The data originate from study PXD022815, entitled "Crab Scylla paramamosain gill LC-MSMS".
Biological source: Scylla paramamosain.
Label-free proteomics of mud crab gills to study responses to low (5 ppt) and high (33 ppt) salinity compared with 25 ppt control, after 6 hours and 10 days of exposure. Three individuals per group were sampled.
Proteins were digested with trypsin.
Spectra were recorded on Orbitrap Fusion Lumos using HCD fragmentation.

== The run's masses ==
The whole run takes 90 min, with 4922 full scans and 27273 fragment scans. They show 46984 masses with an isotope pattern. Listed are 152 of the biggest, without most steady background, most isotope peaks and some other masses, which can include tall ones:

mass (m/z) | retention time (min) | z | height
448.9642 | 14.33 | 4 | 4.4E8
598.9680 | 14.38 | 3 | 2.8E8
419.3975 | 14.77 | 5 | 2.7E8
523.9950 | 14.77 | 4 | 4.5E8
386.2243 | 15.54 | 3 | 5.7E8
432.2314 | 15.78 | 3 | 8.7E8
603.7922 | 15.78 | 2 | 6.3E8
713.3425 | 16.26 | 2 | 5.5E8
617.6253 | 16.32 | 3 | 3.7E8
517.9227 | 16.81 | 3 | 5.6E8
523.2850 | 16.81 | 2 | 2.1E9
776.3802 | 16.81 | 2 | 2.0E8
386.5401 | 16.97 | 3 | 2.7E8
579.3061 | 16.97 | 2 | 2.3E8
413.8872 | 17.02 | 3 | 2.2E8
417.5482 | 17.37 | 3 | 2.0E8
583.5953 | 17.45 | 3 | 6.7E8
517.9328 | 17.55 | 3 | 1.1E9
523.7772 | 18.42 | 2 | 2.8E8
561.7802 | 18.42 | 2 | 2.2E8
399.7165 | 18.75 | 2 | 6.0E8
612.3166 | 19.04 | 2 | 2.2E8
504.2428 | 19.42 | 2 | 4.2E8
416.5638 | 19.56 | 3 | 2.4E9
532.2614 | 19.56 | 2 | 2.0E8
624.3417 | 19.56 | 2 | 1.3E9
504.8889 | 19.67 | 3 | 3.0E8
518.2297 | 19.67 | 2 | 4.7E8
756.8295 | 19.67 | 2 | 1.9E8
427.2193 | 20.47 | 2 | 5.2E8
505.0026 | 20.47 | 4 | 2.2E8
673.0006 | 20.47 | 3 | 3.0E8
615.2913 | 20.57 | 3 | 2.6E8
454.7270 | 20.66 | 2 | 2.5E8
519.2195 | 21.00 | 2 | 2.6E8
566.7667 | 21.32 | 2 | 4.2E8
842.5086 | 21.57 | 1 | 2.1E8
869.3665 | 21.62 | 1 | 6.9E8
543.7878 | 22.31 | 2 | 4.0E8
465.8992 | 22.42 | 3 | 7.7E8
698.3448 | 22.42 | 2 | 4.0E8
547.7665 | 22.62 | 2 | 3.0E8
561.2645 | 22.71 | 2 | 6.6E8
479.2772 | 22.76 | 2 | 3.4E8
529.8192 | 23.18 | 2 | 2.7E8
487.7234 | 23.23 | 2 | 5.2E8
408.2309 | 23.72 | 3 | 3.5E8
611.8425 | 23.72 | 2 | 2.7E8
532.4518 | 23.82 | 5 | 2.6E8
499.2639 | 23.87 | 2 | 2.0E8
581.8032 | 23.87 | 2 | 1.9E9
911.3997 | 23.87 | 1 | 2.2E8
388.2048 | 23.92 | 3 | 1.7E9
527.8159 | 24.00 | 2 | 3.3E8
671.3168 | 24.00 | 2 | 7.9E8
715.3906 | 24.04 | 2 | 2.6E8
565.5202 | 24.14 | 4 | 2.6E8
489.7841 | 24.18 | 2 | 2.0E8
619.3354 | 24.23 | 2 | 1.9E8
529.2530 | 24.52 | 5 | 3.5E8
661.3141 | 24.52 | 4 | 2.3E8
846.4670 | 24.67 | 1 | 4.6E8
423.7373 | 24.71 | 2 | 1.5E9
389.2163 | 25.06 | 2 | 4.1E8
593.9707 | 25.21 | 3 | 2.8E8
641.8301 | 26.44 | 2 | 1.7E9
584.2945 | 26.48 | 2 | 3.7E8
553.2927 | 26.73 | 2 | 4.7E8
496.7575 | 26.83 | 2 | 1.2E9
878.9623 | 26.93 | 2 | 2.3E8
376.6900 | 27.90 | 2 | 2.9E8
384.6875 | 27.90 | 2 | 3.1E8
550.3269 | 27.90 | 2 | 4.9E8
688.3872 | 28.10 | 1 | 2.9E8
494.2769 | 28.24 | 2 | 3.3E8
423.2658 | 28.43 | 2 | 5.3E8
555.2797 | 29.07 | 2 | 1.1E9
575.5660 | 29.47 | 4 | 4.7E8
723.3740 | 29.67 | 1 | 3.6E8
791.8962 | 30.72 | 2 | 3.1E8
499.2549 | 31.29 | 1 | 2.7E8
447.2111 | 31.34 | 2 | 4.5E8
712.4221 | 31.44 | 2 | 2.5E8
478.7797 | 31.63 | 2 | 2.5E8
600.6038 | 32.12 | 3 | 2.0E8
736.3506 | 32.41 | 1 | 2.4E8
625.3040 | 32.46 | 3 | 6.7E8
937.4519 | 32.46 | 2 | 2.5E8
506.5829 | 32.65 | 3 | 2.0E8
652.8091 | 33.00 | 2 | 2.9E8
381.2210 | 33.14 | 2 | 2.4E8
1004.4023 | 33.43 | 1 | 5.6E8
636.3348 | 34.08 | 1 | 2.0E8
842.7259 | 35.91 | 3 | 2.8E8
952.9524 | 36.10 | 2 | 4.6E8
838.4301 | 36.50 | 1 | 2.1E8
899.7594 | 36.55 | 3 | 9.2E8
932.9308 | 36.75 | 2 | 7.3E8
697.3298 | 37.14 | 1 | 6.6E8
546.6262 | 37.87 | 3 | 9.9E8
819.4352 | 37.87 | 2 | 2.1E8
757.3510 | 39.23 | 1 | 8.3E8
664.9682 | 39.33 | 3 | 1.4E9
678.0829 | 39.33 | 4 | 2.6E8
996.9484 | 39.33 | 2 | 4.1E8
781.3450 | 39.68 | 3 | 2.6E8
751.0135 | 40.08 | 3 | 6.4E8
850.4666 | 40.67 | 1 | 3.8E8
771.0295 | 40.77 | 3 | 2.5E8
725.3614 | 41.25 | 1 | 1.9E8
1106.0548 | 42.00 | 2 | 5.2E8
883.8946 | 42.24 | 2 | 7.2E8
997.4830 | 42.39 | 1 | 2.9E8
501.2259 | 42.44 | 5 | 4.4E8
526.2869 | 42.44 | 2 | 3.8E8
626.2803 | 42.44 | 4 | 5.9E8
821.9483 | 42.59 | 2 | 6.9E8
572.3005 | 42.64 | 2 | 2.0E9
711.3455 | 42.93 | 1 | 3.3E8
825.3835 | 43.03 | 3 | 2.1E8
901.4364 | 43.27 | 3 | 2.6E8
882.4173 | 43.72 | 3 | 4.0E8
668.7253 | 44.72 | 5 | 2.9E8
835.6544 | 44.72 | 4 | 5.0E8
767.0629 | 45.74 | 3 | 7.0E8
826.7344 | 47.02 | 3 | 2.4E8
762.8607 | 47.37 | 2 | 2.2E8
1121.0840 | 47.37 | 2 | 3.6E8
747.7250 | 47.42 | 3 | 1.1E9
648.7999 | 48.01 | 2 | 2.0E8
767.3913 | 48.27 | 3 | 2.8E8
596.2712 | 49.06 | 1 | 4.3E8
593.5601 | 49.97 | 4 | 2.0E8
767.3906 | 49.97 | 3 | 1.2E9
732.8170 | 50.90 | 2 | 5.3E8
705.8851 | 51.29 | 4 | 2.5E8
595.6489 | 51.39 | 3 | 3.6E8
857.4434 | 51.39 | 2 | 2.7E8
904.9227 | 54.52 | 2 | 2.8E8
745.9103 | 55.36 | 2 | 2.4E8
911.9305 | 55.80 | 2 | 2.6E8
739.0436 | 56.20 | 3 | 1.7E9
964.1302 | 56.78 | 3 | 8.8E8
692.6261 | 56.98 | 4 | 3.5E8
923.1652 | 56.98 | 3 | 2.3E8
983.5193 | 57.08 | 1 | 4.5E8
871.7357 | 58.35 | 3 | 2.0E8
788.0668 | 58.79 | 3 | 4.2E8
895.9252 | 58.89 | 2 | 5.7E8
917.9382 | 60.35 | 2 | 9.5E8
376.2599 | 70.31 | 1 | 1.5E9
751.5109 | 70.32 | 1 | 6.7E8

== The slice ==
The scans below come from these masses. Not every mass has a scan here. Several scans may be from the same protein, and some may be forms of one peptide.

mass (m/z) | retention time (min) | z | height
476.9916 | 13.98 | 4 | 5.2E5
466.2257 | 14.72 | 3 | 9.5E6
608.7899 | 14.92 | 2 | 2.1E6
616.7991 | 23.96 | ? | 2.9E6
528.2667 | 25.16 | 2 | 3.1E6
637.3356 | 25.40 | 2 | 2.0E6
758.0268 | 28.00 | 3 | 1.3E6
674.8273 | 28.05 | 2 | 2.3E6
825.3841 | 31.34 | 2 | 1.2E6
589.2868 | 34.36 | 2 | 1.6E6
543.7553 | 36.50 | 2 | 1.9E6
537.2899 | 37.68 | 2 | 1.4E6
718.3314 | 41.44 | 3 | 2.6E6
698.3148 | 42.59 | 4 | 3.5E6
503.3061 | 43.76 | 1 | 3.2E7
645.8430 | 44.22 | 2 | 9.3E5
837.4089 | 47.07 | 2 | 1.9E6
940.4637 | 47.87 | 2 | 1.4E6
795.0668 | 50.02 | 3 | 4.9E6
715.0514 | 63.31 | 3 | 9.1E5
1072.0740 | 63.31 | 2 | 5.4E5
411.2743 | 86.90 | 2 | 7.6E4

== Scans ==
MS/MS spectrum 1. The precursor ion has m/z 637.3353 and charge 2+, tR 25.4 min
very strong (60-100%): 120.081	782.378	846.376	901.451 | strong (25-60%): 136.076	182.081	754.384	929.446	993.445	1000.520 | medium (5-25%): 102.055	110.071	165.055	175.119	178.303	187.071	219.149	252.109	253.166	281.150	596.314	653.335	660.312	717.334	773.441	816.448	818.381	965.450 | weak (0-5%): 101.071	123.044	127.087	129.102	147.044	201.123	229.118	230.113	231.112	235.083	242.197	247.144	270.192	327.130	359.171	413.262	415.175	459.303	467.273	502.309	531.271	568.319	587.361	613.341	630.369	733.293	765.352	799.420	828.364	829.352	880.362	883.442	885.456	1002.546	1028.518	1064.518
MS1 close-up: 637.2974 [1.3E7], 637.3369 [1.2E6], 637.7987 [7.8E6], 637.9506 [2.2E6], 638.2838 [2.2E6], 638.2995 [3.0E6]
Top hit: LDTQWQGK(carb)VR (prob. 40%) or another sequence or form (prob. 60%)
Peak labels:
y1 175.119
y6 816.448
y4 502.309
b2 229.118
y5 630.369
y8-17 1028.518
a2 201.123
y5-17 613.341
immonium Q 101.071
y6-17 799.420

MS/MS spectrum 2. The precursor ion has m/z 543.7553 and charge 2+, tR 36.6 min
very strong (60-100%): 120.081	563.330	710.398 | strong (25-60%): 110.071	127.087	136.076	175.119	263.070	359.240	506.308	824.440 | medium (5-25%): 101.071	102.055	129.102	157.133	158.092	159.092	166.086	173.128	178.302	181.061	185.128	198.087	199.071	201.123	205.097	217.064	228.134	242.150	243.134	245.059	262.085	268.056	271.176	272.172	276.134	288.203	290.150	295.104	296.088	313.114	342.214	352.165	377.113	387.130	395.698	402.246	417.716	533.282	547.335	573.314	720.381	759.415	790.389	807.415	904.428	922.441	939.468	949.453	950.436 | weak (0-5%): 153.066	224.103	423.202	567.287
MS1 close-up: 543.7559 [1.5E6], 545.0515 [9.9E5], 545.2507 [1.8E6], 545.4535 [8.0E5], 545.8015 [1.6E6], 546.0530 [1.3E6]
Top hit: M(ox)DNFGFAIR (prob. 99%)
Peak labels:
y5 563.330
immonium F 120.081
y6 710.398
y1 175.119
y7 824.440
y3 359.240
b2 263.070
y4 506.308
y8 939.468
b2-64 199.071
y2-17 271.176
int. AI 185.128
y7-17 807.415
int. GFA 276.134
y2 288.203
b3 377.113
y1-17 158.092
b3-64 313.114
int. AI-28 157.133
y3-17 342.214
int. FG 205.097
y8-17 922.441
int. FGF 352.165
b2-18 245.059
int. FGFA 423.202

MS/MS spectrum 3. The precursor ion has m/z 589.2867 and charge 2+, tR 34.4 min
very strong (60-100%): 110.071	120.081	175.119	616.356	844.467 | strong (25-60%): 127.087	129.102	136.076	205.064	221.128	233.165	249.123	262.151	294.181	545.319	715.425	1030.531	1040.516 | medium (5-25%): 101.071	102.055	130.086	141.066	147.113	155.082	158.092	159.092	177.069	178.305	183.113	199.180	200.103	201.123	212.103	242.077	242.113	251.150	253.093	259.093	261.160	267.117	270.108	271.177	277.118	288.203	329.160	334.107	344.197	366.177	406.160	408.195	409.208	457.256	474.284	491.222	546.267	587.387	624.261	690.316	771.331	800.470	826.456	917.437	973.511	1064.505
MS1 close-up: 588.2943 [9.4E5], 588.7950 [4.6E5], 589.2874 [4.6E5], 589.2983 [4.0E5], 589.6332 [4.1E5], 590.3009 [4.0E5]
Top hit: M(ox)GEEVAAWIR (prob. 99%)
Peak labels:
y5 616.356
y1 175.119
y7 844.467
y6 715.425
b2 205.064
y9 1030.531
y4 545.319
b3 334.107
immonium W 159.092
b3-64 270.108
immonium E 102.055
y8 973.511
y2 288.203
y2-17 271.177
y1-17 158.092
b2-64 141.066
y3 474.284
a2 177.069
int. AAW 329.160
y7-18 826.456
y3-17 457.256

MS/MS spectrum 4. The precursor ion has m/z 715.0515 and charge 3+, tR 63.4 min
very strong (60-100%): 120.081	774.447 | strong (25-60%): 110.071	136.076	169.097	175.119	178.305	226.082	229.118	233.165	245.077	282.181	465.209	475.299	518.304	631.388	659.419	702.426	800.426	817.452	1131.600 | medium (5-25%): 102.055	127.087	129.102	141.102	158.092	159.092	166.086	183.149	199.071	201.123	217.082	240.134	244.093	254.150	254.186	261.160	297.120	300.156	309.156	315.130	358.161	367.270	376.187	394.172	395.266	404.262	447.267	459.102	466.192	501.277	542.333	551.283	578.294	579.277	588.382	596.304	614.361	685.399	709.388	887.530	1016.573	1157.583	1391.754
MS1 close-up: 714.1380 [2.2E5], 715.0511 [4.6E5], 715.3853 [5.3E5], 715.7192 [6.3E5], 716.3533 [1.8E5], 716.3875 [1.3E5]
Top hit: unknown

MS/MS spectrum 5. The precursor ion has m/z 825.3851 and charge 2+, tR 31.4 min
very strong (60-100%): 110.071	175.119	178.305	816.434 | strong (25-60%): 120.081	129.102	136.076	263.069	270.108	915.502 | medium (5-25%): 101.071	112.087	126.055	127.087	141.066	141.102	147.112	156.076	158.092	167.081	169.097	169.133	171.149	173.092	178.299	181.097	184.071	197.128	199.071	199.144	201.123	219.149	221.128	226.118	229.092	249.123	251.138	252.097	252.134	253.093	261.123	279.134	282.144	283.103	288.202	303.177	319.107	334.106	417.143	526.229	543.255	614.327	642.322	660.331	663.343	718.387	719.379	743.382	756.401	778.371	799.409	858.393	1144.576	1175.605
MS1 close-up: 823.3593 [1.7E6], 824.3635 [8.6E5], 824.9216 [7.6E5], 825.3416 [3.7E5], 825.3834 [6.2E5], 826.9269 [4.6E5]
Top hit: M(ox)DATANDVPPSFNVR (prob. 99%)
Peak labels:
y7 816.434
y1 175.119
b2 263.069
immonium F 120.081
y8 915.502
b3-64 270.108
y7-17 799.409
b3 334.106
b2-64 199.071
y6 719.379
y10 1144.576
y1-17 158.092
int. PPSFN 543.255
b4-18 417.143
int. PPSFNV 642.322
immonium R-17 112.087
int. PPS 282.144

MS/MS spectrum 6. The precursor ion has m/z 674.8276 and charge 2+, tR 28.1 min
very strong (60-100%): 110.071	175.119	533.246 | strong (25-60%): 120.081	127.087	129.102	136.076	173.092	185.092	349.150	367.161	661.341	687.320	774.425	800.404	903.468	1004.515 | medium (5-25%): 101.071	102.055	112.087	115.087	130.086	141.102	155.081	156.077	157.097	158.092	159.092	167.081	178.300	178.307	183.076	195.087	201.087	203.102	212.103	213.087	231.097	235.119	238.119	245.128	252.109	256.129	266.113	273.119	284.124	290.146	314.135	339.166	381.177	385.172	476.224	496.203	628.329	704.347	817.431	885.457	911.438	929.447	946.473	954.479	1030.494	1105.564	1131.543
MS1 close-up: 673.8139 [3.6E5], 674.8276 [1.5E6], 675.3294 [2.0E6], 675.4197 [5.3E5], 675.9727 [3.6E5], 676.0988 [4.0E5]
Top hit: EATTELK(carb)GWDR (prob. 90%)
Peak labels:
y1 175.119
y4 533.246
a2 173.092
y6-17 800.404
int. TT-18 185.092
y5-17 687.320
b2-18 183.076
y7-17 929.447
b2 201.087
y8-17 1030.494
int. TE 231.097
b3-18 284.124
y2 290.146
y6 817.431
int. TE-18 213.087
a1 102.055
int. TT 203.102
y2-17 273.119
y5 704.347
y1-17 158.092
y3 476.224
y9-17 1131.543
b4-18 385.172
immonium W 159.092
y7 946.473
immonium R-17 112.087

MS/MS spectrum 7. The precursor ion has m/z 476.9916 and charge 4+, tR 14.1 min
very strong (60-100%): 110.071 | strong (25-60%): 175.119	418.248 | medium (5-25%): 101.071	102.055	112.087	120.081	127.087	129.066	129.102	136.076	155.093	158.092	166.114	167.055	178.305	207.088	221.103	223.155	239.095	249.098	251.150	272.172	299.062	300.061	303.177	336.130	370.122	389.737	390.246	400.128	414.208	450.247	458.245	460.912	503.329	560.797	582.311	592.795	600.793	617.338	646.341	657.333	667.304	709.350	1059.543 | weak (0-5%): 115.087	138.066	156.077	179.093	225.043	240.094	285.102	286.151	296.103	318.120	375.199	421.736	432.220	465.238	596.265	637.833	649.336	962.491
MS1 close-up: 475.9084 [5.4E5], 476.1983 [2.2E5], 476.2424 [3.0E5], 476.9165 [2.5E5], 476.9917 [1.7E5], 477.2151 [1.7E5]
Top hit: HLISEEHPDSEQISKR (prob. 90%)
Peak labels:
immonium H 110.071
y1 175.119
y3 390.246
a2 223.155
b2 251.150
immonium R-17 112.087
y4 503.329
immonium E 102.055
y1-17 158.092
b6 709.350
y9 1059.543
immonium Q 101.071
y8 962.491

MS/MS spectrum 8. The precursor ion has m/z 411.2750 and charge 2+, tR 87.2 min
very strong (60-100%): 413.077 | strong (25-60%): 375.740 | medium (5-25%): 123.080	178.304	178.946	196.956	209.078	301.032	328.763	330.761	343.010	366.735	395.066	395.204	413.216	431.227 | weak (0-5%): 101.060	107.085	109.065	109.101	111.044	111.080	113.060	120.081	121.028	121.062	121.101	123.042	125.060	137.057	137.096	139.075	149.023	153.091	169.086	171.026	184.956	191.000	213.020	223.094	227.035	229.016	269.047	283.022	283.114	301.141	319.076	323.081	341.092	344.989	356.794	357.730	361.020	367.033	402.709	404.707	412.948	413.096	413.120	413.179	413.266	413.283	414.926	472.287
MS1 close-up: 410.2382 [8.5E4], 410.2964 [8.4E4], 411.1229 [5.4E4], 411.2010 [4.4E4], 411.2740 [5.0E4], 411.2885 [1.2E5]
Top hit: unknown

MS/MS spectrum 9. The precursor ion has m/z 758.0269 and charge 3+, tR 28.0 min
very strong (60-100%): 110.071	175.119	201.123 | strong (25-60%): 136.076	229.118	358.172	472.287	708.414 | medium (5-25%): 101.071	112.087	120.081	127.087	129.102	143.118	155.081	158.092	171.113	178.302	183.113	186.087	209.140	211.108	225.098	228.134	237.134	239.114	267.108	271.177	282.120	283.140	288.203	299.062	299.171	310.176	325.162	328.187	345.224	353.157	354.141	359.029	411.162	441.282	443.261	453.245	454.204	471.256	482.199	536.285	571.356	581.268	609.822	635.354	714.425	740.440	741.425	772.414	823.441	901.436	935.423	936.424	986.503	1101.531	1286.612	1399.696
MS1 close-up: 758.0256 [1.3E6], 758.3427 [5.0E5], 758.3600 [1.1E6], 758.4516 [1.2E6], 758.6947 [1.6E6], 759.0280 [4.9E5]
Top hit: EVVAGSHELGQDYDHVTM(ox)LR (prob. 90%)
Peak labels:
immonium H 110.071
a2 201.123
y1 175.119
y6-64 708.414
b2 229.118
y4-64 472.287
immonium Y 136.076
y5-64 571.356
y2-17 271.177
y11-64 1286.612
y12-64 1399.696
int. GSHE 411.162
y4 536.285
int. LGQ 299.171
y7-64 823.441
y2 288.203
b2-18 211.108
y8-64 986.503
y1-17 158.092
y5 635.354
int. GSH 282.120
y9-64 1101.531
int. SHE 354.141
int. AGSH 353.157
immonium Q 101.071
b3-18 310.176
int. VAG 228.134
immonium R-17 112.087
y6 772.414
b3 328.187

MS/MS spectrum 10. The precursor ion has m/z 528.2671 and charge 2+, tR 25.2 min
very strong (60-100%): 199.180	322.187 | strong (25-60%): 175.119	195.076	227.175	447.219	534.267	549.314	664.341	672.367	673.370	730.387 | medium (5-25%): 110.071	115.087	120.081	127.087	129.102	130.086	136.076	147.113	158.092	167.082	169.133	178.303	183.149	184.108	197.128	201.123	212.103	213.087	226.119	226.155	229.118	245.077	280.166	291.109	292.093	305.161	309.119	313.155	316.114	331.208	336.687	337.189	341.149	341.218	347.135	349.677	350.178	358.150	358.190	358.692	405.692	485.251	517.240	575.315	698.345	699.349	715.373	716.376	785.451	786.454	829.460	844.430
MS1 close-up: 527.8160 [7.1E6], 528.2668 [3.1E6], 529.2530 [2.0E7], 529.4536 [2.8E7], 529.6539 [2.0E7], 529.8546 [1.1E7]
Top hit: NPNPVPDFR (prob. 99%)
Peak labels:
y2 322.187
y6 730.387
y4 534.267
y1 175.119
b2-17 195.076
b2 212.103
y2-17 305.161
y4-17 517.240
b3-17 309.119
immonium F 120.081
y7 844.430
a2 184.108
y1-17 158.092

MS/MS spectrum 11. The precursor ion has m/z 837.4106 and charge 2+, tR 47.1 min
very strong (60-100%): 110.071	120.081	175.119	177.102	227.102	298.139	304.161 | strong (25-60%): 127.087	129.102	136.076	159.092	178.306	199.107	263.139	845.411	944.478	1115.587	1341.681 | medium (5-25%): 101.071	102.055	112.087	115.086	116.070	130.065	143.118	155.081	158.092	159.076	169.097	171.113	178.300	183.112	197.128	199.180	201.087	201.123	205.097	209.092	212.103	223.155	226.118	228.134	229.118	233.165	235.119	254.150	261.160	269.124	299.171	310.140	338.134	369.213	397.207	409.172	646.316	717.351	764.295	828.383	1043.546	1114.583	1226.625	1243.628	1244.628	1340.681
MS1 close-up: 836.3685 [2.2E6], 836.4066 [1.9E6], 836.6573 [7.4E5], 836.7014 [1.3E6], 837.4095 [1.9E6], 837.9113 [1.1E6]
Top hit: GFEPEAVVQAVQDER (prob. 99%)
Peak labels:
y2 304.161
immonium F 120.081
int. PEA 298.139
y1 175.119
a2 177.102
y8 944.478
y7 845.411
b2 205.097
immonium E 102.055
y6 717.351
int. PEAV 397.207
int. VQA 299.171
y9 1043.546
y10 1114.583
y7-17 828.383
immonium Q 101.071
y1-17 158.092
immonium R-17 112.087
y12 1340.681
y5 646.316
y11 1243.628

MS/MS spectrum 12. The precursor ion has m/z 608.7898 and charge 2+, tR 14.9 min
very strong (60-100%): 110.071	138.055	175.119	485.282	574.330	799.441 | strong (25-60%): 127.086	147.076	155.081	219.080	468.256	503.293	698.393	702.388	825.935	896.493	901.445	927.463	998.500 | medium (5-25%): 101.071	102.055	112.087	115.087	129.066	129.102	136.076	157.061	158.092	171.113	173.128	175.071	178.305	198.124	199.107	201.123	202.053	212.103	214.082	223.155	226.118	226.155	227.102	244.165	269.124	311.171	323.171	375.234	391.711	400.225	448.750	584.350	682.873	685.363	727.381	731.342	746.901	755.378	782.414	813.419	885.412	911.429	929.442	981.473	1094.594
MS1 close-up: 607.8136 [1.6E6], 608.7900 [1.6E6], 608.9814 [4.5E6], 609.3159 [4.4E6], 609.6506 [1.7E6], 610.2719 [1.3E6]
Top hit: AM(ox)ANDNVPNVR (prob. 99%)
Peak labels:
y4 485.282
y1 175.119
y9 998.500
y6 698.393
b2 219.080
y4-17 468.256
y8 927.463
b2-64 155.081
b3-64 226.118
y7 813.419
y5 584.350
y1-17 158.092
int. NVP 311.171
y9-17 981.473
immonium R-17 112.087

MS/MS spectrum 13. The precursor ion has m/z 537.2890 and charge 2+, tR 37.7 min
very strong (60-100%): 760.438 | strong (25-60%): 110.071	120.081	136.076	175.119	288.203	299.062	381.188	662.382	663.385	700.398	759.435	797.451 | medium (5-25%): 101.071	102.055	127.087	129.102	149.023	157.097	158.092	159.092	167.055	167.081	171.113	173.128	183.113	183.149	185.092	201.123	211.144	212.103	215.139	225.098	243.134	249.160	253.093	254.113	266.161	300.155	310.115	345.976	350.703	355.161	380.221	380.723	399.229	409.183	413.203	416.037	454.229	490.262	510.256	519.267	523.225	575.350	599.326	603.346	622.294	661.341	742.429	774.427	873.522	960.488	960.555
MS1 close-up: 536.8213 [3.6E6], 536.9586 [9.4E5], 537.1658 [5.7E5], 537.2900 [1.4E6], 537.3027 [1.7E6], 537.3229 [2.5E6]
Top hit: LGELGSWVGR (prob. 90%)
Peak labels:
y1 175.119
y6 661.341
y9 960.488
y7 774.427
b2 171.113
immonium W 159.092
immonium E 102.055
b3 300.155
y1-17 158.092

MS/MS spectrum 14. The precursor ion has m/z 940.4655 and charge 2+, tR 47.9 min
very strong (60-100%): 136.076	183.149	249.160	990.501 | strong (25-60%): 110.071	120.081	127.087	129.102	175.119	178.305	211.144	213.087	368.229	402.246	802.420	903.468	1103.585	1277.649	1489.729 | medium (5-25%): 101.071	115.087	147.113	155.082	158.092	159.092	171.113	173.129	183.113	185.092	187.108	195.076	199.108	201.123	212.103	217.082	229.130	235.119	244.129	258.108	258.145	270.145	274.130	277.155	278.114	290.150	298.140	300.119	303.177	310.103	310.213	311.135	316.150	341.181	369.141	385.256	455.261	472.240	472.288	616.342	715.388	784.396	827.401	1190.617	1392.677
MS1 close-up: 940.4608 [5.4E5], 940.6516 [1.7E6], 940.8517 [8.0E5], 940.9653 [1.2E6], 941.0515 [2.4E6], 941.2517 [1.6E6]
Top hit: LYNPDSSLSTSGWSPLR (prob. 99%)
Peak labels:
immonium Y 136.076
int. PL-28 183.149
y9 990.501
a2 249.160
y1 175.119
int. PL 211.144
y12 1277.649
y14 1489.729
int. PD 213.087
y8 903.468
y3-17 368.229
y7 802.420
y10 1103.585
y11 1190.617
y3 385.256
b2 277.155
y6 715.388
int. NP 212.103
y4 472.288
y13 1392.677
immonium W 159.092
int. SP 185.092
int. SL-18 183.113
int. PDS 300.119
int. YN 278.114
int. SL 201.123
int. SL-28 173.129
y4-17 455.261
y1-17 158.092

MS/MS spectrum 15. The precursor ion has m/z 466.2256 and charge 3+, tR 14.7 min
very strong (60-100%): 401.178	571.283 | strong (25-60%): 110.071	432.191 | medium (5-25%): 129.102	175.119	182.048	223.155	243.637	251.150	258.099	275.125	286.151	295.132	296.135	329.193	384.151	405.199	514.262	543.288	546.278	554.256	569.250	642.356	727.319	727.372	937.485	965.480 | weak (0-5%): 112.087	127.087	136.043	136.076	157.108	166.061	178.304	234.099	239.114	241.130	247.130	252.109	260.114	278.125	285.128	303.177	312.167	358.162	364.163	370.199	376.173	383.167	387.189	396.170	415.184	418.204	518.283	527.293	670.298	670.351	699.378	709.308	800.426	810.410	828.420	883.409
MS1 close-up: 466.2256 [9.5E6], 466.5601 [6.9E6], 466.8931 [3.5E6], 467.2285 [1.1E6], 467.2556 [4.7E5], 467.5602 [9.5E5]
Top hit: unassigned

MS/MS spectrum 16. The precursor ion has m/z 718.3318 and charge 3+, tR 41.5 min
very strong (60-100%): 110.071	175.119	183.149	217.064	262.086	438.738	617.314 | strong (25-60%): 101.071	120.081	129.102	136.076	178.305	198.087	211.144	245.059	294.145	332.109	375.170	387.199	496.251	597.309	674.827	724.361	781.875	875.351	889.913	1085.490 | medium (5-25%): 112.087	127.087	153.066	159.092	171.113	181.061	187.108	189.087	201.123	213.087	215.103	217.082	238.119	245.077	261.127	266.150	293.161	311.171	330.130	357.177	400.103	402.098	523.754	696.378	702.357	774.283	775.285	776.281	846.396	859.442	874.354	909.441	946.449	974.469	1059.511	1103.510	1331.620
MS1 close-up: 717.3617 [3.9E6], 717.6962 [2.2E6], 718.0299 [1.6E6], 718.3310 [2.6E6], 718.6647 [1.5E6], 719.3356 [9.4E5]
Top hit: M(ox)NLSEDVDLEDYVARPDR (prob. 99%)
Peak labels:
y7^2+ 438.738
y1 175.119
y10^2+ 617.314
b2 262.086
y12^2+ 724.361
y15^2+ 889.913
immonium Y 136.076
int. SED 332.109
y3 387.199
b2-64 198.087
y8^2+ 496.251
b2-17 245.059
y5-17 597.309
b3 375.170
y13^2+ 781.875
y11^2+ 674.827
b3-64 311.171
int. LS 201.123
int. SE 217.082
int. DV-28 187.108
y8-17 974.469
y9-17 1103.510
y11-17 1331.620
int. ED 245.077
y7-17 859.442
int. DVD 330.130
int. VA 171.113
int. DV 215.103
immonium R-17 112.087
y6-17 696.378
int. SE-28 189.087
y14^2+ 846.396
int. PD 213.087
y16^2+ 946.449

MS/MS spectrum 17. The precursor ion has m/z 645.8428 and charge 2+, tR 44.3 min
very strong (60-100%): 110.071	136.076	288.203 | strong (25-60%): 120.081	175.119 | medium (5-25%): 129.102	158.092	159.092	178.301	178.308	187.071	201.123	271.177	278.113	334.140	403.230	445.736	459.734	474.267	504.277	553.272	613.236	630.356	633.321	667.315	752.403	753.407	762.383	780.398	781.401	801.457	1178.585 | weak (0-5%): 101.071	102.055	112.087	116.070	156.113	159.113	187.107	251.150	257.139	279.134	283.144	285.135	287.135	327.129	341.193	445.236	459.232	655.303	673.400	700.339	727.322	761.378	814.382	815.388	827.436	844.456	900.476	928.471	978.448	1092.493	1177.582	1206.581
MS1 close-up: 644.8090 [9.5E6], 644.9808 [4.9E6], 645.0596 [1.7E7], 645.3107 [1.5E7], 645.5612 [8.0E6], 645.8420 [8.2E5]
Top hit: DAFLQAADK(carb)LR (prob. 30%) or another sequence or form (prob. 70%)
Peak labels:
y2 288.203
immonium F 120.081
y1 175.119
y2-17 271.177
y1-17 158.092
b2 187.071
b3 334.140
y7-17 827.436
immonium Q 101.071
y7 844.456
immonium R-17 112.087

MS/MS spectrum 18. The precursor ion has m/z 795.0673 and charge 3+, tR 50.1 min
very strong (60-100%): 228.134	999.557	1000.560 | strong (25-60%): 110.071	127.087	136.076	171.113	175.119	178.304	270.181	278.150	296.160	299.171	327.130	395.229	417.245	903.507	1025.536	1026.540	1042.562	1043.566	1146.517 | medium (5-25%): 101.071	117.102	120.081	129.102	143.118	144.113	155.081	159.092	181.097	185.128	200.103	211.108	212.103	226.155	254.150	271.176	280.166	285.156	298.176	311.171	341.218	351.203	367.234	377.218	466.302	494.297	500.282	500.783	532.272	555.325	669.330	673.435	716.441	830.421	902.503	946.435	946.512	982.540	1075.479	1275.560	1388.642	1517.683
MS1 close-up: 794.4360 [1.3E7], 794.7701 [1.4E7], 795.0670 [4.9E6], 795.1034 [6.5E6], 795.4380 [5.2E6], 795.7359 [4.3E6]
Top hit: VQAVVAVAQELEAENYHDIER (prob. 99%)
Peak labels:
b2 228.134
b3 299.171
immonium H 110.071
y1 175.119
immonium Y 136.076
int. AVV 270.181
y9 1146.517
y3 417.245
y10 1275.560
b2-17 211.108
int. AVVA 341.218
y11 1388.642
y7 946.435
y4 532.272
a3 271.176
y8 1075.479
immonium Q 101.071
y5 669.330
y12 1517.683

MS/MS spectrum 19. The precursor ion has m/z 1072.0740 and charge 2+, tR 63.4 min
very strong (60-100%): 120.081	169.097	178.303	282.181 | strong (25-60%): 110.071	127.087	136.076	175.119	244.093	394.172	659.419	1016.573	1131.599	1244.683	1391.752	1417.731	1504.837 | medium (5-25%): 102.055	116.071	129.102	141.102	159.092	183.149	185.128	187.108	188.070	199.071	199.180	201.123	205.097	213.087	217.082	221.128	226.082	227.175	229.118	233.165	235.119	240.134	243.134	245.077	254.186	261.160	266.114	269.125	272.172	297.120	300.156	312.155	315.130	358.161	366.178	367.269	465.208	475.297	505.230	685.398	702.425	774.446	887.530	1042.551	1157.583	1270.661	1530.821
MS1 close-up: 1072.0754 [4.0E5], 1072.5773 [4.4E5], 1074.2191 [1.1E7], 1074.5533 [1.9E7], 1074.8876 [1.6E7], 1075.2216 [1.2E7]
Top hit: unknown

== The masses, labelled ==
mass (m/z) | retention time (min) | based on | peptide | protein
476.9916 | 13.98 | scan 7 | HLISEEHPDSEQISKR | Spectrin beta chain (A0AAW0UD94)
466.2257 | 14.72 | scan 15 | unknown | -
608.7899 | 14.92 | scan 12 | AM(ox)ANDNVPNVR | Protein phosphatase PP2A regulatory subunit A (A0AAW0T180)
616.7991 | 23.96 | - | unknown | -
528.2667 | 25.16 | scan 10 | NPNPVPDFR | Hemocytin (A0AAW0TU39)
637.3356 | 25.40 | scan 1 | LDTQWQGK(carb)VR (only a guess) | Hemocytin (A0AAW0TU39), if the peptide is right
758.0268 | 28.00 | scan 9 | EVVAGSHELGQDYDHVTM(ox)LR | Spectrin beta chain (A0AAW0UD94)
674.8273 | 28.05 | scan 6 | EATTELK(carb)GWDR | Protein disulfide-isomerase (A0AAW0V432)
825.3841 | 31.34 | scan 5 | M(ox)DATANDVPPSFNVR | Protein disulfide-isomerase (A0AAW0V432)
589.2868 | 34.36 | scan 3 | M(ox)GEEVAAWIR | Medium-chain acyl-CoA ligase ACSF2, mitochondrial (A0AAW0UW32)
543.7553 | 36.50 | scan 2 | M(ox)DNFGFAIR | Hemocytin (A0AAW0TU39)
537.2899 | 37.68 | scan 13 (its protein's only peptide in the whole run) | LGELGSWVGR | Mitochondrial ATP synthase F chain (A0AAW0V2Q0) (rests on one peptide)
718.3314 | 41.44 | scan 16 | M(ox)NLSEDVDLEDYVARPDR | 26S proteasome regulatory subunit 6B (A0AAW0U2W7)
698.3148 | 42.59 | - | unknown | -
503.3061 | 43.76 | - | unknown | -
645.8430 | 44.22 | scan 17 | DAFLQAADK(carb)LR (only a guess) | Protein disulfide-isomerase (A0AAW0V432), if the peptide is right
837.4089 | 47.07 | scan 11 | GFEPEAVVQAVQDER | Medium-chain acyl-CoA ligase ACSF2, mitochondrial (A0AAW0UW32)
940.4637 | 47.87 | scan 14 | LYNPDSSLSTSGWSPLR | Hemocytin (A0AAW0TU39)
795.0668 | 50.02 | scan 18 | VQAVVAVAQELEAENYHDIER | Spectrin beta chain (A0AAW0UD94)
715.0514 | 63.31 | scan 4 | unknown | -
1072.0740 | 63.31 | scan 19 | unknown | -
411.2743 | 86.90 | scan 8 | unknown | -

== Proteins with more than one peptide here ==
- Scans 2, 10 and 14: 3 peptides of Hemocytin (O3P69_017069, A0AAW0TU39). These scans cover residues 3335-3351, 4484-4492 and 5274-5282 of its 5471 residues. Scan 1 may belong here too.
- Scans 3 and 11: 2 peptides of Medium-chain acyl-CoA ligase ACSF2, mitochondrial (O3P69_000400, A0AAW0UW32). These scans cover residues 327-341 and 539-548 of its 607 residues.
- Scans 5 and 6: 2 peptides of Protein disulfide-isomerase (O3P69_001860, A0AAW0V432). These scans cover residues 417-431 and 464-474 of its 483 residues. Scan 17 may belong here too.
- Scans 7, 9 and 18: 3 peptides of Spectrin beta chain (O3P69_005118, A0AAW0UD94). These scans cover residues 473-493, 1658-1673 and 1719-1738 of its 2417 residues.